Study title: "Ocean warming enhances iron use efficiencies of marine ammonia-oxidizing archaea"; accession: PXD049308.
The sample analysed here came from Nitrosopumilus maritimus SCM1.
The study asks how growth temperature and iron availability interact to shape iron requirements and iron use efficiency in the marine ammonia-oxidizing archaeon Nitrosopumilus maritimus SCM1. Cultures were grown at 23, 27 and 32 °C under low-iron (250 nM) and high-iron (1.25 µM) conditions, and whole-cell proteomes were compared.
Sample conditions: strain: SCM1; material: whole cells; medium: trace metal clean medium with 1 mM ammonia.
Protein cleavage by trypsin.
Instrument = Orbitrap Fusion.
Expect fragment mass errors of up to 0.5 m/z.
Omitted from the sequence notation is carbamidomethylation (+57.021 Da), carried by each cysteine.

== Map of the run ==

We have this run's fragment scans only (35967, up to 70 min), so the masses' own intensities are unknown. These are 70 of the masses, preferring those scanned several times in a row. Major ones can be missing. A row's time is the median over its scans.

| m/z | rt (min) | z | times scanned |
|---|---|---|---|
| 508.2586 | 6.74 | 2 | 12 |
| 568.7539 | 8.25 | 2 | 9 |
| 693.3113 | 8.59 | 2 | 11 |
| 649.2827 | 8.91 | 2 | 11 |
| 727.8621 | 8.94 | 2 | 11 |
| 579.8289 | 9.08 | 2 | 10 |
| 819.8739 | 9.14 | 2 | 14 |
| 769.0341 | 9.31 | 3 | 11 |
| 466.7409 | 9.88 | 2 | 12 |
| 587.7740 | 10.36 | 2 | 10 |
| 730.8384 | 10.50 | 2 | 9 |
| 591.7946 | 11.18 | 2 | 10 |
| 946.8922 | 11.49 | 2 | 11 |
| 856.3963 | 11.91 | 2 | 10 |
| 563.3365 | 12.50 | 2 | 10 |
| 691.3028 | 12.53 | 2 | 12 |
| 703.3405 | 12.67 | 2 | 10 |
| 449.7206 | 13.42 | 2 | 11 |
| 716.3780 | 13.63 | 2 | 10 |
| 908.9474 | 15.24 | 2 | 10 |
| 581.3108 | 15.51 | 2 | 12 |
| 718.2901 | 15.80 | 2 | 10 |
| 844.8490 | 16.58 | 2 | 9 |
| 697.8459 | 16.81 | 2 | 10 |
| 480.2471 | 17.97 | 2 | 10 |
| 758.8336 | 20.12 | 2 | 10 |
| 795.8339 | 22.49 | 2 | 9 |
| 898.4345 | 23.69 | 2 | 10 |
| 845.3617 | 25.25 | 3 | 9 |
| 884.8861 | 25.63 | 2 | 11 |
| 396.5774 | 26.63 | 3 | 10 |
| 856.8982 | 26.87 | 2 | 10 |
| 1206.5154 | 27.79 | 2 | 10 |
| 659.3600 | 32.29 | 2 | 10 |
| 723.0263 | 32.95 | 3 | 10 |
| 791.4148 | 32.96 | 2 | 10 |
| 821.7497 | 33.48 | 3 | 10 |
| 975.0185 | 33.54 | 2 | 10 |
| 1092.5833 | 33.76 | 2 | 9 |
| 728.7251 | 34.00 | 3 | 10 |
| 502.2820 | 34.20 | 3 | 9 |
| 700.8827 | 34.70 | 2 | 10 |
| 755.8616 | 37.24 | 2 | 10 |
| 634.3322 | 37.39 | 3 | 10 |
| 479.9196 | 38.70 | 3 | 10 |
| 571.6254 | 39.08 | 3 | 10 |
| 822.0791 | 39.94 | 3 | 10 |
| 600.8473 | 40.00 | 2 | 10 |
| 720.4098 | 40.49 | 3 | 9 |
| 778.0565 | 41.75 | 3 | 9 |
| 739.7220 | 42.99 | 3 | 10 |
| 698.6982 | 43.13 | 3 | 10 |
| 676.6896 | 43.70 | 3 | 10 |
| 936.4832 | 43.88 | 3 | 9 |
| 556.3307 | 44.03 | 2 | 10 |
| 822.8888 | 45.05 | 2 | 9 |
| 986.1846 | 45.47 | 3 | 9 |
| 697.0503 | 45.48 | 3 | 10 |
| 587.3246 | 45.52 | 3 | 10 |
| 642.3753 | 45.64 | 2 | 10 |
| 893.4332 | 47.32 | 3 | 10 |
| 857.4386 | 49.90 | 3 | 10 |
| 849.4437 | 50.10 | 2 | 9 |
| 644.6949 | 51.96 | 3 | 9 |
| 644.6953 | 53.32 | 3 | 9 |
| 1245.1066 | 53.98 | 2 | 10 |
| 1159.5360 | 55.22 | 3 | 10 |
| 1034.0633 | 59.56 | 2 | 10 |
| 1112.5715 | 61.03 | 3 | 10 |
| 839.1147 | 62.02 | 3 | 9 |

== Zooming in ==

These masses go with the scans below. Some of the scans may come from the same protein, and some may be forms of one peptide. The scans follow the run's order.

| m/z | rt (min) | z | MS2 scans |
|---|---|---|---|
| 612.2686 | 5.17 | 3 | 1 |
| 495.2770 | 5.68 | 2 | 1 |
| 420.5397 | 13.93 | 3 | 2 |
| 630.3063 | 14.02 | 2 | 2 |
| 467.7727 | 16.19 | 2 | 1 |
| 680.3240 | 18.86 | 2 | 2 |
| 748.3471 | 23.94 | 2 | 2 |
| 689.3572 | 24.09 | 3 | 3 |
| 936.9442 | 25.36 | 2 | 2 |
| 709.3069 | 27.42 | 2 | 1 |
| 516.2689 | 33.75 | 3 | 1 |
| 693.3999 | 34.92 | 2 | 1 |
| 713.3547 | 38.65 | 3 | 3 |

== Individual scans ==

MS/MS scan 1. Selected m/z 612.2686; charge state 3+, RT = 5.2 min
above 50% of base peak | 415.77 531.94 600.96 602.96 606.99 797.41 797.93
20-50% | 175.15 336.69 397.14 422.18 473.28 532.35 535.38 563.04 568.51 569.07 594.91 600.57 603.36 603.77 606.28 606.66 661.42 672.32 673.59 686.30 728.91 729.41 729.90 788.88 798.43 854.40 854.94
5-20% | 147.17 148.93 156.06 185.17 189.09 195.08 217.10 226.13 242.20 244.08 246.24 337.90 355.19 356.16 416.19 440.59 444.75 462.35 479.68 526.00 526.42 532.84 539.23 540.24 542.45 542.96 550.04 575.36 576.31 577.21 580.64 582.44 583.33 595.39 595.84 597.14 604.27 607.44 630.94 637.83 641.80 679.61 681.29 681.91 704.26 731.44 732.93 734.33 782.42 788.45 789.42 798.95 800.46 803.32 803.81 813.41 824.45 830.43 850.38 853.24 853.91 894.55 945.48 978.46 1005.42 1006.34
Candidates:
#1 KTDETEADDGTHISCR (confident, 99%)
Source protein: Zinc/iron-chelating domain-containing protein (Nmar_0357, A9A469)
Assigned peaks: [(175.15, "y1"), (422.18, "y3"), (535.38, "y4"), (672.32, "y5"), (336.69, "y5++"), (830.43, "y7"), (415.77, "y7++"), (945.48, "y8"), (473.28, "y8++"), (630.94, "y11++"), (681.29, "y12++"), (803.32, "y14++"), (853.91, "y15++"), (575.36, "b5"), (704.26, "b6"), (1005.42, "b9"), (531.94, "b10++"), (582.44, "b11++"), (686.30, "b6-H2O"), (606.66, "parent-H2O+++")]

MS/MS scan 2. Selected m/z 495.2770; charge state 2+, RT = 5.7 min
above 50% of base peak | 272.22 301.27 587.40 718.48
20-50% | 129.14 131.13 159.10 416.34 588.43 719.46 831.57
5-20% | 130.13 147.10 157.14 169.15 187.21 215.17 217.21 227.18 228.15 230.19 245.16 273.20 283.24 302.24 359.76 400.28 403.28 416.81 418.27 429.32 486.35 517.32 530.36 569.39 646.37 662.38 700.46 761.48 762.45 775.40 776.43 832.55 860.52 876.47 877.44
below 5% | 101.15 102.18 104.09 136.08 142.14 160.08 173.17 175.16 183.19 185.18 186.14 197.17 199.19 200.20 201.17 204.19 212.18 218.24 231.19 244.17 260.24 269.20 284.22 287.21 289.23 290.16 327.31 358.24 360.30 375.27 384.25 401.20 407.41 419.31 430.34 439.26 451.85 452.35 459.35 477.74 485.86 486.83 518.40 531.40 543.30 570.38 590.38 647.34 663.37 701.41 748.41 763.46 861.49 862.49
Candidates:
#1 SALMGTKPGK (confident, 99%)
Source protein: Uncharacterized protein (Nmar_0269, A9A337)
Assigned peaks: [(147.10, "y1"), (204.19, "y2"), (301.27, "y3"), (429.32, "y4"), (530.36, "y5"), (587.40, "y6"), (718.48, "y7"), (359.76, "y7++"), (831.57, "y8"), (416.34, "y8++"), (159.10, "b2"), (272.22, "b3"), (403.28, "b4"), (129.14, "y1-H2O"), (187.21, "y2-NH3"), (283.24, "y3-H2O"), (569.39, "y6-H2O"), (700.46, "y7-H2O"), (543.30, "b6-H2O"), (131.13, "a2"), (244.17, "a3"), (375.27, "a4"), (104.09, "M immonium"), (430.34, "y4 13C"), (588.43, "y6 13C"), (719.46, "y7 13C"), (832.55, "y8 13C")]

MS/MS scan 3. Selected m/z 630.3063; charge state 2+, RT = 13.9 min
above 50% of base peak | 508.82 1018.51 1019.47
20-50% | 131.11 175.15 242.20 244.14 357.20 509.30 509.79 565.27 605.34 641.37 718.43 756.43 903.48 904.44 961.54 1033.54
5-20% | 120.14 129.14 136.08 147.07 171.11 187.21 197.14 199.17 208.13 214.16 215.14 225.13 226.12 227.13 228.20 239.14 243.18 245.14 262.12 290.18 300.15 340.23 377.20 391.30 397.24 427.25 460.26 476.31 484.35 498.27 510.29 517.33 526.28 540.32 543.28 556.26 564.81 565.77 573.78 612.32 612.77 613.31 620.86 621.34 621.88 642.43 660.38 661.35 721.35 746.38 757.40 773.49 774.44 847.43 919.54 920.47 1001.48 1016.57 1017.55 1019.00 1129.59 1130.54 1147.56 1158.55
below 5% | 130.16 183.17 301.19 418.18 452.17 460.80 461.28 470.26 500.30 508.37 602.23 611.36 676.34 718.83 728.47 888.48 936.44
Candidates:
#1 LQDFDTLHDR (confident, 99%)
Source protein: Uncharacterized protein (Nmar_0269, A9A337)
Assigned peaks: [(175.15, "y1"), (290.18, "y2"), (427.25, "y3"), (540.32, "y4"), (641.37, "y5"), (756.43, "y6"), (903.48, "y7"), (1018.51, "y8"), (573.78, "y9++"), (242.20, "b2"), (357.20, "b3"), (1001.48, "y8-NH3"), (225.13, "b2-NH3"), (340.23, "b3-NH3"), (602.23, "b5-NH3"), (214.16, "a2"), (476.31, "a4"), (621.34, "parent-H2O++"), (120.14, "F immonium"), (642.43, "y5 13C"), (757.40, "y6 13C"), (904.44, "y7 13C")]

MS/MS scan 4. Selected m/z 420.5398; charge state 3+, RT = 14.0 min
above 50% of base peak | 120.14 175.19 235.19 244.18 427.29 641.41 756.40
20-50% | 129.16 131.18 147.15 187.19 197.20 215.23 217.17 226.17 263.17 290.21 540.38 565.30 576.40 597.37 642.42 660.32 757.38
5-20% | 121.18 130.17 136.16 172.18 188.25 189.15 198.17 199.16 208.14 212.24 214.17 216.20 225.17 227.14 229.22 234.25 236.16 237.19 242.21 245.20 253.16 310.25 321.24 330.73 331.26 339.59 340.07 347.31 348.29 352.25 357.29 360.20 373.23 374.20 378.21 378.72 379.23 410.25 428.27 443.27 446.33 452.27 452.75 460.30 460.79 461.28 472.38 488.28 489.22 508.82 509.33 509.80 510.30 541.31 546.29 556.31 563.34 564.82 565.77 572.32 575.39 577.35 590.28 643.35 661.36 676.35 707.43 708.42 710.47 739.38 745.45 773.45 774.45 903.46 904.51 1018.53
The same neutral mass as scan 3, in a different charge state and at about the same time. Recurring here: scan 3's y1, y2, y3, y4, y5, y6, y7 and y8.
Candidates:
#1 LQDFDTLHDR (confident, 99%)
Source protein: Uncharacterized protein (Nmar_0269, A9A337)
Assigned peaks: [(175.19, "y1"), (290.21, "y2"), (427.29, "y3"), (540.38, "y4"), (641.41, "y5"), (321.24, "y5++"), (756.40, "y6"), (378.72, "y6++"), (903.46, "y7"), (452.27, "y7++"), (1018.53, "y8"), (242.21, "b2"), (357.29, "b3"), (310.25, "b5++"), (410.25, "y3-NH3"), (225.17, "b2-NH3"), (214.17, "a2 or y3++"), (120.14, "F immonium"), (428.27, "y3 13C"), (541.31, "y4 13C"), (642.42, "y5 13C"), (757.38, "y6 13C"), (904.51, "y7 13C")]

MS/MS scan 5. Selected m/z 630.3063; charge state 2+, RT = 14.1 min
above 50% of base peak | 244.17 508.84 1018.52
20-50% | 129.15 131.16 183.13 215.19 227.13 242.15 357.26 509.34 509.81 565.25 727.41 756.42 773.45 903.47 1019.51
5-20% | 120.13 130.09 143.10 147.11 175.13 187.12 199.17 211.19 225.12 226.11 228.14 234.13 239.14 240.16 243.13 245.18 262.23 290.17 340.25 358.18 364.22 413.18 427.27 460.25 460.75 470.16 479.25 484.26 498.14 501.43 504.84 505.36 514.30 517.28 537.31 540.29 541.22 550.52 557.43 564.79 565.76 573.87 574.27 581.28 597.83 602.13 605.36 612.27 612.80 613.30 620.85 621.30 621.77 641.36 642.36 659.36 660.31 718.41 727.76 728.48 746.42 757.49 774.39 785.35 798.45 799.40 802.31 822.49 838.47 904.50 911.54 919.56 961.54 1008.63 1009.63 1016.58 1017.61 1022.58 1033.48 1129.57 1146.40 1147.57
The same precursor as scan 3 and at about the same time. Recurring here: that scan's y2, y3, y4, y5, y6, y7, y8 and y9++.
Candidates:
#1 LQDFDTLHDR (confident, 99%)
Source protein: Uncharacterized protein (Nmar_0269, A9A337)
Assigned peaks: [(175.13, "y1"), (290.17, "y2"), (427.27, "y3"), (540.29, "y4"), (641.36, "y5"), (756.42, "y6"), (903.47, "y7"), (1018.52, "y8"), (573.87, "y9++"), (242.15, "b2"), (357.26, "b3"), (1129.57, "y9-NH3"), (564.79, "y9-H2O++"), (225.12, "b2-NH3"), (340.25, "b3-NH3"), (621.30, "parent-H2O++"), (120.13, "F immonium"), (358.18, "b3 13C"), (642.36, "y5 13C"), (757.49, "y6 13C"), (904.50, "y7 13C"), (1019.51, "y8 13C")]

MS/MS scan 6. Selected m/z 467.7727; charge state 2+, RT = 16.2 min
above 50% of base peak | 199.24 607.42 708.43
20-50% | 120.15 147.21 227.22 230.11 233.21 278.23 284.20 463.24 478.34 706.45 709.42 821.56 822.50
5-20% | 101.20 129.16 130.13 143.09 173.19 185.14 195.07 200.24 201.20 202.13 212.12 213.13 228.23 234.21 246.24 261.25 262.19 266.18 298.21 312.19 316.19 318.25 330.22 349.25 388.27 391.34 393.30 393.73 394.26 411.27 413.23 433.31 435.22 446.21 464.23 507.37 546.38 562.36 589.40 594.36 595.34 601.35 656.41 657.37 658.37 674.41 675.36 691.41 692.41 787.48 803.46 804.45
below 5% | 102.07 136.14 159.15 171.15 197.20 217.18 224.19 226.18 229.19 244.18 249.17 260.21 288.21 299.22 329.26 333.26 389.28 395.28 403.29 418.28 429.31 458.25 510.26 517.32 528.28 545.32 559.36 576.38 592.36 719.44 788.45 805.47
Candidates:
#1 ILNSNFVK (confident, 99%)
Source protein: Uncharacterized protein (Nmar_0269, A9A337)
Assigned peaks: [(147.21, "y1"), (246.24, "y2"), (393.30, "y3"), (507.37, "y4"), (594.36, "y5"), (708.43, "y6"), (821.56, "y7"), (227.22, "b2"), (129.16, "y1-H2O"), (576.38, "y5-H2O"), (691.41, "y6-NH3"), (803.46, "y7-H2O"), (804.45, "y7-NH3"), (199.24, "a2"), (120.15, "F immonium"), (595.34, "y5 13C"), (692.41, "y6-NH3 13C"), (709.42, "y6 13C"), (822.50, "y7 13C")]

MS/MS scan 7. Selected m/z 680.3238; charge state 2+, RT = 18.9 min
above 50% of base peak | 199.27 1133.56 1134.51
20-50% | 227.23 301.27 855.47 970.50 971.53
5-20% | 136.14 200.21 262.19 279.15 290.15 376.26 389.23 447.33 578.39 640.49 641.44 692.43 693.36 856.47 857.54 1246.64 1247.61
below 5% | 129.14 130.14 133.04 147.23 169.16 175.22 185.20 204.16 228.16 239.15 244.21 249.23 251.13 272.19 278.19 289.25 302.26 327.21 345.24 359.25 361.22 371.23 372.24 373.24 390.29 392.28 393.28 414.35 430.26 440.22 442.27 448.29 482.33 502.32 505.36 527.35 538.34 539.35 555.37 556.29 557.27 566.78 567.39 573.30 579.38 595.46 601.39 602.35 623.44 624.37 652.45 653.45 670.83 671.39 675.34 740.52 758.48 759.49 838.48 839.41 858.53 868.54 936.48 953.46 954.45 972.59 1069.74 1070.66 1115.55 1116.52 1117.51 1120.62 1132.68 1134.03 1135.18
Candidates:
#1 IIYDYNMASNR (confident, 99%)
Source protein: Zinc/iron-chelating domain-containing protein (Nmar_0357, A9A469)
Assigned peaks: [(175.22, "y1"), (289.25, "y2"), (376.26, "y3"), (447.33, "y4"), (578.39, "y5"), (692.43, "y6"), (855.47, "y7"), (970.50, "y8"), (1133.56, "y9"), (567.39, "y9++"), (1246.64, "y10"), (227.23, "b2"), (390.29, "b3"), (505.36, "b4"), (272.19, "y2-NH3"), (359.25, "y3-NH3"), (675.34, "y6-NH3"), (838.48, "y7-NH3"), (953.46, "y8-NH3"), (1115.55, "y9-H2O"), (1116.52, "y9-NH3"), (372.24, "b3-H2O"), (199.27, "a2"), (640.49, "a5"), (671.39, "parent-H2O++"), (136.14, "Y immonium"), (448.29, "y4 13C"), (579.38, "y5 13C"), (693.36, "y6 13C"), (856.47, "y7 13C"), (954.45, "y8-NH3 13C"), (971.53, "y8 13C"), (1117.51, "y9-NH3 13C"), (1247.61, "y10 13C")]

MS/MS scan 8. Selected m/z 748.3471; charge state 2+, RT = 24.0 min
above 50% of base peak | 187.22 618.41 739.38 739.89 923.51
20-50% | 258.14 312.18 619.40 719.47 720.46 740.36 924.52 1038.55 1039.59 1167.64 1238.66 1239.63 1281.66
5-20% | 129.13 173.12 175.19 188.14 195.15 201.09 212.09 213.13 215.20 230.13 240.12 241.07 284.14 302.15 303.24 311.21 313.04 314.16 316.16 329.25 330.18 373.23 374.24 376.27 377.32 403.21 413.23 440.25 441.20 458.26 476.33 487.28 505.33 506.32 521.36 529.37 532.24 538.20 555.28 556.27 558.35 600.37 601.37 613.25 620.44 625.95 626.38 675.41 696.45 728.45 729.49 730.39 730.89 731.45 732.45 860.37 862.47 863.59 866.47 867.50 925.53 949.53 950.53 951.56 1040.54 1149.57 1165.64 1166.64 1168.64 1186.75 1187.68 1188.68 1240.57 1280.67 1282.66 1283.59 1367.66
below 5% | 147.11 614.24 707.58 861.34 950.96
Candidates:
#1 QEAEDGFTPFAQR (confident, 99%)
Source protein: Uncharacterized protein (Nmar_0269, A9A337)
Assigned peaks: [(175.19, "y1"), (303.24, "y2"), (374.24, "y3"), (521.36, "y4"), (618.41, "y5"), (719.47, "y6"), (866.47, "y7"), (923.51, "y8"), (1038.55, "y9"), (1167.64, "y10"), (1238.66, "y11"), (1367.66, "y12"), (258.14, "b2"), (329.25, "b3"), (458.26, "b4"), (600.37, "y5-H2O"), (601.37, "y5-NH3"), (1149.57, "y10-H2O"), (240.12, "b2-H2O"), (241.07, "b2-NH3"), (311.21, "b3-H2O"), (312.18, "b3-NH3"), (440.25, "b4-H2O"), (555.28, "b5-H2O"), (613.25, "b6-NH3"), (860.37, "b8-H2O"), (230.13, "a2"), (739.38, "parent-H2O++"), (614.24, "b6-NH3 13C"), (619.40, "y5 13C"), (720.46, "y6 13C"), (867.50, "y7 13C"), (924.52, "y8 13C"), (1039.59, "y9 13C"), (1168.64, "y10 13C"), (1239.63, "y11 13C")]

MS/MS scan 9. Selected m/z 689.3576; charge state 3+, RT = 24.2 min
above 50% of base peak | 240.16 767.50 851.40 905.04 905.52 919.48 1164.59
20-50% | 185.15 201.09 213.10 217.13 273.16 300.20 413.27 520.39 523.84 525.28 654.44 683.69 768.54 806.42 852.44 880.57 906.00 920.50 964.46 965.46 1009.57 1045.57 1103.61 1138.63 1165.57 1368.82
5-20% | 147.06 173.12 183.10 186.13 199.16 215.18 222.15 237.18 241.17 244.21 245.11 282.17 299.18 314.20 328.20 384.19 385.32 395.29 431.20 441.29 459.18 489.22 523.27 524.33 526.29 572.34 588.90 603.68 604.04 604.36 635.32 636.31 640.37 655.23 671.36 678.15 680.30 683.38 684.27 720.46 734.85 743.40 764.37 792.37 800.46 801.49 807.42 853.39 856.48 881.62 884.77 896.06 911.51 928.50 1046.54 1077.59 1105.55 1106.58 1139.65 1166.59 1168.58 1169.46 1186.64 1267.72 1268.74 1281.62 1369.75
Candidates:
#1 EKPTEITEEELIESYKK (confident, 99%)
Source protein: Uncharacterized protein (Nmar_0269, A9A337)
Assigned peaks: [(147.06, "y1"), (525.28, "y4"), (654.44, "y5"), (767.50, "y6"), (880.57, "y7"), (1009.57, "y8"), (1138.63, "y9"), (1267.72, "y10"), (1368.82, "y11"), (856.48, "y14++"), (905.04, "y15++"), (928.50, "b8"), (1186.64, "b10"), (240.16, "b2-H2O"), (1168.58, "b10-H2O"), (683.69, "parent-H2O+++"), (526.29, "y4 13C"), (768.54, "y6 13C"), (881.62, "y7 13C"), (1139.65, "y9 13C"), (1169.46, "b10-H2O 13C"), (1369.75, "y11 13C")]

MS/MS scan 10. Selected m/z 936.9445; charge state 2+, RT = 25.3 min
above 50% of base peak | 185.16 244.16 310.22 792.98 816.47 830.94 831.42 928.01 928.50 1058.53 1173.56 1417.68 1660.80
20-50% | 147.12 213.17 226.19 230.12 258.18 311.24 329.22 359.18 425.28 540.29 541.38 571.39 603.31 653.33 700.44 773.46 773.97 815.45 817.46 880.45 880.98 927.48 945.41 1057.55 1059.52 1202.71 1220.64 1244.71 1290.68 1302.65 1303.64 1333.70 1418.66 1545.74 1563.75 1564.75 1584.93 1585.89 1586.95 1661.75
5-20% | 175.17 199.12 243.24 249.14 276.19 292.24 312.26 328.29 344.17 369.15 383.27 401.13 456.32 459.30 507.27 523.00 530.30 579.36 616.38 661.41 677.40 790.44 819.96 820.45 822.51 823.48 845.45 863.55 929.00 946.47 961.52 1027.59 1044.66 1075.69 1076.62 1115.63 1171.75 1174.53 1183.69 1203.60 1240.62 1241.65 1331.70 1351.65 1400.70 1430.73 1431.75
Candidates:
#1 IVDKDEDLEYLDDYK (confident, 99%)
Source protein: Uncharacterized protein (Nmar_0269, A9A337)
Assigned peaks: [(147.12, "y1"), (310.22, "y2"), (425.28, "y3"), (540.29, "y4"), (653.33, "y5"), (816.47, "y6"), (945.41, "y7"), (1058.53, "y8"), (1173.56, "y9"), (1302.65, "y10"), (1417.68, "y11"), (1545.74, "y12"), (773.46, "y12++"), (1660.80, "y13"), (830.94, "y13++"), (880.45, "y14++"), (213.17, "b2"), (328.29, "b3"), (456.32, "b4"), (571.39, "b5"), (700.44, "b6"), (815.45, "b7"), (1057.55, "b9"), (1220.64, "b10"), (1333.70, "b11"), (1563.75, "b13"), (292.24, "y2-H2O"), (1430.73, "b12-H2O"), (1431.75, "b12-NH3"), (185.16, "a2"), (928.01, "parent-H2O++"), (541.38, "y4 13C"), (817.46, "y6 13C"), (946.47, "y7 13C"), (1059.52, "y8 13C"), (1174.53, "y9 13C"), (1303.64, "y10 13C"), (1418.66, "y11 13C"), (1564.75, "b13 13C"), (1661.75, "y13 13C")]

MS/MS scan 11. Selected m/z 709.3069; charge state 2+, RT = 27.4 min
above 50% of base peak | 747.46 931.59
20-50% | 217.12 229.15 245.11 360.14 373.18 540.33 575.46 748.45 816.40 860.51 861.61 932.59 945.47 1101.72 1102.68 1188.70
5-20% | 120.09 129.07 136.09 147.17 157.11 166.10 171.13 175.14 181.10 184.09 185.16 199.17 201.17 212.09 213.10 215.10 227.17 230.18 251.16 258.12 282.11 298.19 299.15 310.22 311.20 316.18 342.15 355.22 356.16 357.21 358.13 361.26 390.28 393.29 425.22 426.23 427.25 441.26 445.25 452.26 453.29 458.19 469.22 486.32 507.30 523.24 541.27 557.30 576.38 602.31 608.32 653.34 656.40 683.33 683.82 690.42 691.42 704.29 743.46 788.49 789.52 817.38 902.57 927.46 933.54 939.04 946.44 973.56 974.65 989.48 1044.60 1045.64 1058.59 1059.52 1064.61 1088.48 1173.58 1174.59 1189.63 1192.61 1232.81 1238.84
Against scan 10, this peptide measures about 455.28 Da lighter. Shared peaks include scan 10's y2, y3, y4, y5, y6, y7, y8 and y9. Shifted by that mass: scan 10's b6 to 245.11 (b2 here), b7 to 360.14 (b3 here), b9 to 602.31 (b5 here).
Candidates:
#1 DEDLEYLDDYK (confident, 99%)
Source protein: Uncharacterized protein (Nmar_0269, A9A337)
Assigned peaks: [(147.17, "y1"), (310.22, "y2"), (425.22, "y3"), (540.33, "y4"), (653.34, "y5"), (816.40, "y6"), (945.47, "y7"), (1058.59, "y8"), (1173.58, "y9"), (245.11, "b2"), (360.14, "b3"), (602.31, "b5"), (129.07, "y1-H2O"), (523.24, "y4-NH3"), (927.46, "y7-H2O"), (227.17, "b2-H2O"), (342.15, "b3-H2O"), (217.12, "a2"), (445.25, "a4"), (136.09, "Y immonium"), (361.26, "b3 13C"), (541.27, "y4 13C"), (817.38, "y6 13C"), (946.44, "y7 13C"), (1174.59, "y9 13C")]

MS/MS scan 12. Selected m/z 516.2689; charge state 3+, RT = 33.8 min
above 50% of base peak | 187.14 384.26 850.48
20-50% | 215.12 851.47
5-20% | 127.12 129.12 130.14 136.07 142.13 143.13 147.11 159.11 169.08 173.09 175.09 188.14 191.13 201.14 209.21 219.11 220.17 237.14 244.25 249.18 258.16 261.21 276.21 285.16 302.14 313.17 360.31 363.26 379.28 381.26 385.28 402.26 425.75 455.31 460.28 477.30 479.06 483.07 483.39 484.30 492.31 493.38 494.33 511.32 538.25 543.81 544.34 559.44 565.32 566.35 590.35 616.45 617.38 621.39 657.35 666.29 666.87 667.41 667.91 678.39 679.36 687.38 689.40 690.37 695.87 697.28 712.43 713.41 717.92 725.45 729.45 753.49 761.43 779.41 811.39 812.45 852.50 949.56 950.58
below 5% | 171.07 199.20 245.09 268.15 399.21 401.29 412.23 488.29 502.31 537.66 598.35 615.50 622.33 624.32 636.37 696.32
Candidates:
#1 DVVFHVPYLNSEK (confident, 99%)
Source protein: Zinc/iron-chelating domain-containing protein (Nmar_0357, A9A469)
Assigned peaks: [(147.11, "y1"), (276.21, "y2"), (363.26, "y3"), (477.30, "y4"), (590.35, "y5"), (753.49, "y6"), (850.48, "y7"), (425.75, "y7++"), (949.56, "y8"), (543.81, "y9++"), (617.38, "y10++"), (666.87, "y11++"), (215.12, "b2"), (598.35, "b5"), (636.37, "b11++"), (129.12, "y1-H2O"), (258.16, "y2-H2O"), (460.28, "y4-NH3"), (187.14, "a2"), (136.07, "Y immonium"), (851.47, "y7 13C"), (950.58, "y8 13C")]

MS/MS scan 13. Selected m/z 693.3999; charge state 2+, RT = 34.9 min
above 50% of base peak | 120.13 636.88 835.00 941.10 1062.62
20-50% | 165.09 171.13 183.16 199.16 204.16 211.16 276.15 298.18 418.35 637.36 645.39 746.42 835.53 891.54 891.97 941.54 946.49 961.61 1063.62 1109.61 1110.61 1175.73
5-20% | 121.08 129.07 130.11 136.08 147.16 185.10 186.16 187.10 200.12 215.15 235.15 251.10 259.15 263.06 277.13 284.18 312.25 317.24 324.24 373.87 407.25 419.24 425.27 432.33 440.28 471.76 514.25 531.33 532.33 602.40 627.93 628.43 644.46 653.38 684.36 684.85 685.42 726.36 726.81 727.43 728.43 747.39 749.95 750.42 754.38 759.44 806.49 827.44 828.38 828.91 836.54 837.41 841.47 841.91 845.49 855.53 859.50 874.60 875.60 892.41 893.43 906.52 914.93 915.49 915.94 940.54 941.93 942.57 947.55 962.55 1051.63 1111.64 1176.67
Candidates:
#1 LPLTSDDLITIGK (confident, 99%)
Source protein: Zinc/iron-chelating domain-containing protein (Nmar_0357, A9A469)
Assigned peaks: [(147.16, "y1"), (204.16, "y2"), (317.24, "y3"), (418.35, "y4"), (531.33, "y5"), (644.46, "y6"), (759.44, "y7"), (874.60, "y8"), (961.61, "y9"), (1062.62, "y10"), (1175.73, "y11"), (636.88, "y12++"), (211.16, "b2"), (324.24, "b3"), (425.27, "b4"), (855.53, "b8"), (129.07, "y1-H2O"), (186.16, "y2-H2O"), (407.25, "b4-H2O"), (837.41, "b8-H2O"), (1051.63, "b10-H2O"), (183.16, "a2"), (940.54, "a9"), (684.36, "parent-H2O++"), (419.24, "y4 13C"), (875.60, "y8 13C"), (962.55, "y9 13C"), (1063.62, "y10 13C"), (1176.67, "y11 13C")]

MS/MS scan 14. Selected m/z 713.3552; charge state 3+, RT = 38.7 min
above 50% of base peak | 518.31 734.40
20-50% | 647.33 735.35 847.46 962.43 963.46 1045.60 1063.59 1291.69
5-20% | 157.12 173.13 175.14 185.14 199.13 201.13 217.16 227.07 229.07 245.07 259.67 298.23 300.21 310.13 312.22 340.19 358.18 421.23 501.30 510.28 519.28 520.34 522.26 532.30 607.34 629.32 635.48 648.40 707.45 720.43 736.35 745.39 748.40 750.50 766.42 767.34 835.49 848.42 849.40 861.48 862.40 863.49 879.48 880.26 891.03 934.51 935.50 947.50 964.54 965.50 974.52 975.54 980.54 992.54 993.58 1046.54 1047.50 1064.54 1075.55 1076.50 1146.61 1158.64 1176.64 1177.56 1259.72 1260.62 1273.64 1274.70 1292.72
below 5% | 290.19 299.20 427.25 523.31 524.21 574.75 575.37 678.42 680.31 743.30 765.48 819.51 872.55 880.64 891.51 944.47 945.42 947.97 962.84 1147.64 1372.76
Candidates:
#1 EDIVDGHIIAIDLSEPMDR (confident, 99%)
Source protein: Uncharacterized protein (Nmar_0269, A9A337)
Assigned peaks: [(175.14, "y1"), (290.19, "y2"), (421.23, "y3"), (518.31, "y4"), (259.67, "y4++"), (647.33, "y5"), (734.40, "y6"), (847.46, "y7"), (962.43, "y8"), (1075.55, "y9"), (1146.61, "y10"), (1259.72, "y11"), (1372.76, "y12"), (891.03, "y16++"), (947.50, "y17++"), (245.07, "b2"), (358.18, "b3"), (629.32, "b6"), (766.42, "b7"), (879.48, "b8"), (992.54, "b9"), (1063.59, "b10"), (532.30, "b10++"), (1176.64, "b11"), (1291.69, "b12"), (157.12, "y1-H2O"), (501.30, "y4-NH3"), (944.47, "y8-H2O"), (945.42, "y8-NH3"), (227.07, "b2-H2O"), (340.19, "b3-H2O"), (748.40, "b7-H2O"), (861.48, "b8-H2O"), (974.52, "b9-H2O"), (1045.60, "b10-H2O"), (1158.64, "b11-H2O"), (1273.64, "b12-H2O"), (217.16, "a2"), (519.28, "y4 13C"), (648.40, "y5 13C"), (735.35, "y6 13C"), (767.34, "b7 13C"), (848.42, "y7 13C"), (862.40, "b8-H2O 13C"), (975.54, "b9-H2O 13C"), (993.58, "b9 13C"), (1046.54, "b10-H2O 13C"), (1064.54, "b10 13C"), (1076.50, "y9 13C"), (1147.64, "y10 13C"), (1177.56, "b11 13C"), (1260.62, "y11 13C"), (1274.70, "b12-H2O 13C"), (1292.72, "b12 13C")]

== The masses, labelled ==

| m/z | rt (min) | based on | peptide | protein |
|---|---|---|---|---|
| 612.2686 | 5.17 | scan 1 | KTDETEADDGTHISCR | Zinc/iron-chelating domain-containing protein (A9A469) |
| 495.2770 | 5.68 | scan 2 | SALMGTKPGK | Uncharacterized protein (A9A337) |
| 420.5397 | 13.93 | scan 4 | LQDFDTLHDR | Uncharacterized protein (A9A337) |
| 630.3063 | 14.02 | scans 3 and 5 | LQDFDTLHDR | Uncharacterized protein (A9A337) |
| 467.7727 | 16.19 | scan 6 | ILNSNFVK | Uncharacterized protein (A9A337) |
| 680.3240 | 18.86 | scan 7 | IIYDYNMASNR | Zinc/iron-chelating domain-containing protein (A9A469) |
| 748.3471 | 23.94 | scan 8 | QEAEDGFTPFAQR | Uncharacterized protein (A9A337) |
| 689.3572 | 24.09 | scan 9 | EKPTEITEEELIESYKK | Uncharacterized protein (A9A337) |
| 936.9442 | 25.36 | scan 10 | IVDKDEDLEYLDDYK | Uncharacterized protein (A9A337) |
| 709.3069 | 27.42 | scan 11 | DEDLEYLDDYK | Uncharacterized protein (A9A337) |
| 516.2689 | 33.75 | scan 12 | DVVFHVPYLNSEK | Zinc/iron-chelating domain-containing protein (A9A469) |
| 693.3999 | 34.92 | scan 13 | LPLTSDDLITIGK | Zinc/iron-chelating domain-containing protein (A9A469) |
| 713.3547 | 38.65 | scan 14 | EDIVDGHIIAIDLSEPMDR | Uncharacterized protein (A9A337) |

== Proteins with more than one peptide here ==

- Scans 1, 7, 12 and 13: 4 peptides of Zinc/iron-chelating domain-containing protein (Nmar_0357, A9A469). These scans cover residues 43-55, 77-89, 129-144 and 212-222 of its 234 residues.
- Scans 2, 3, 4, 5, 6, 8, 9, 10, 11 and 14: 8 peptides of Uncharacterized protein (Nmar_0269, A9A337). These scans cover residues 12-21, 42-54, 99-108, 112-119, 146-179 and 223-239 of its 373 residues.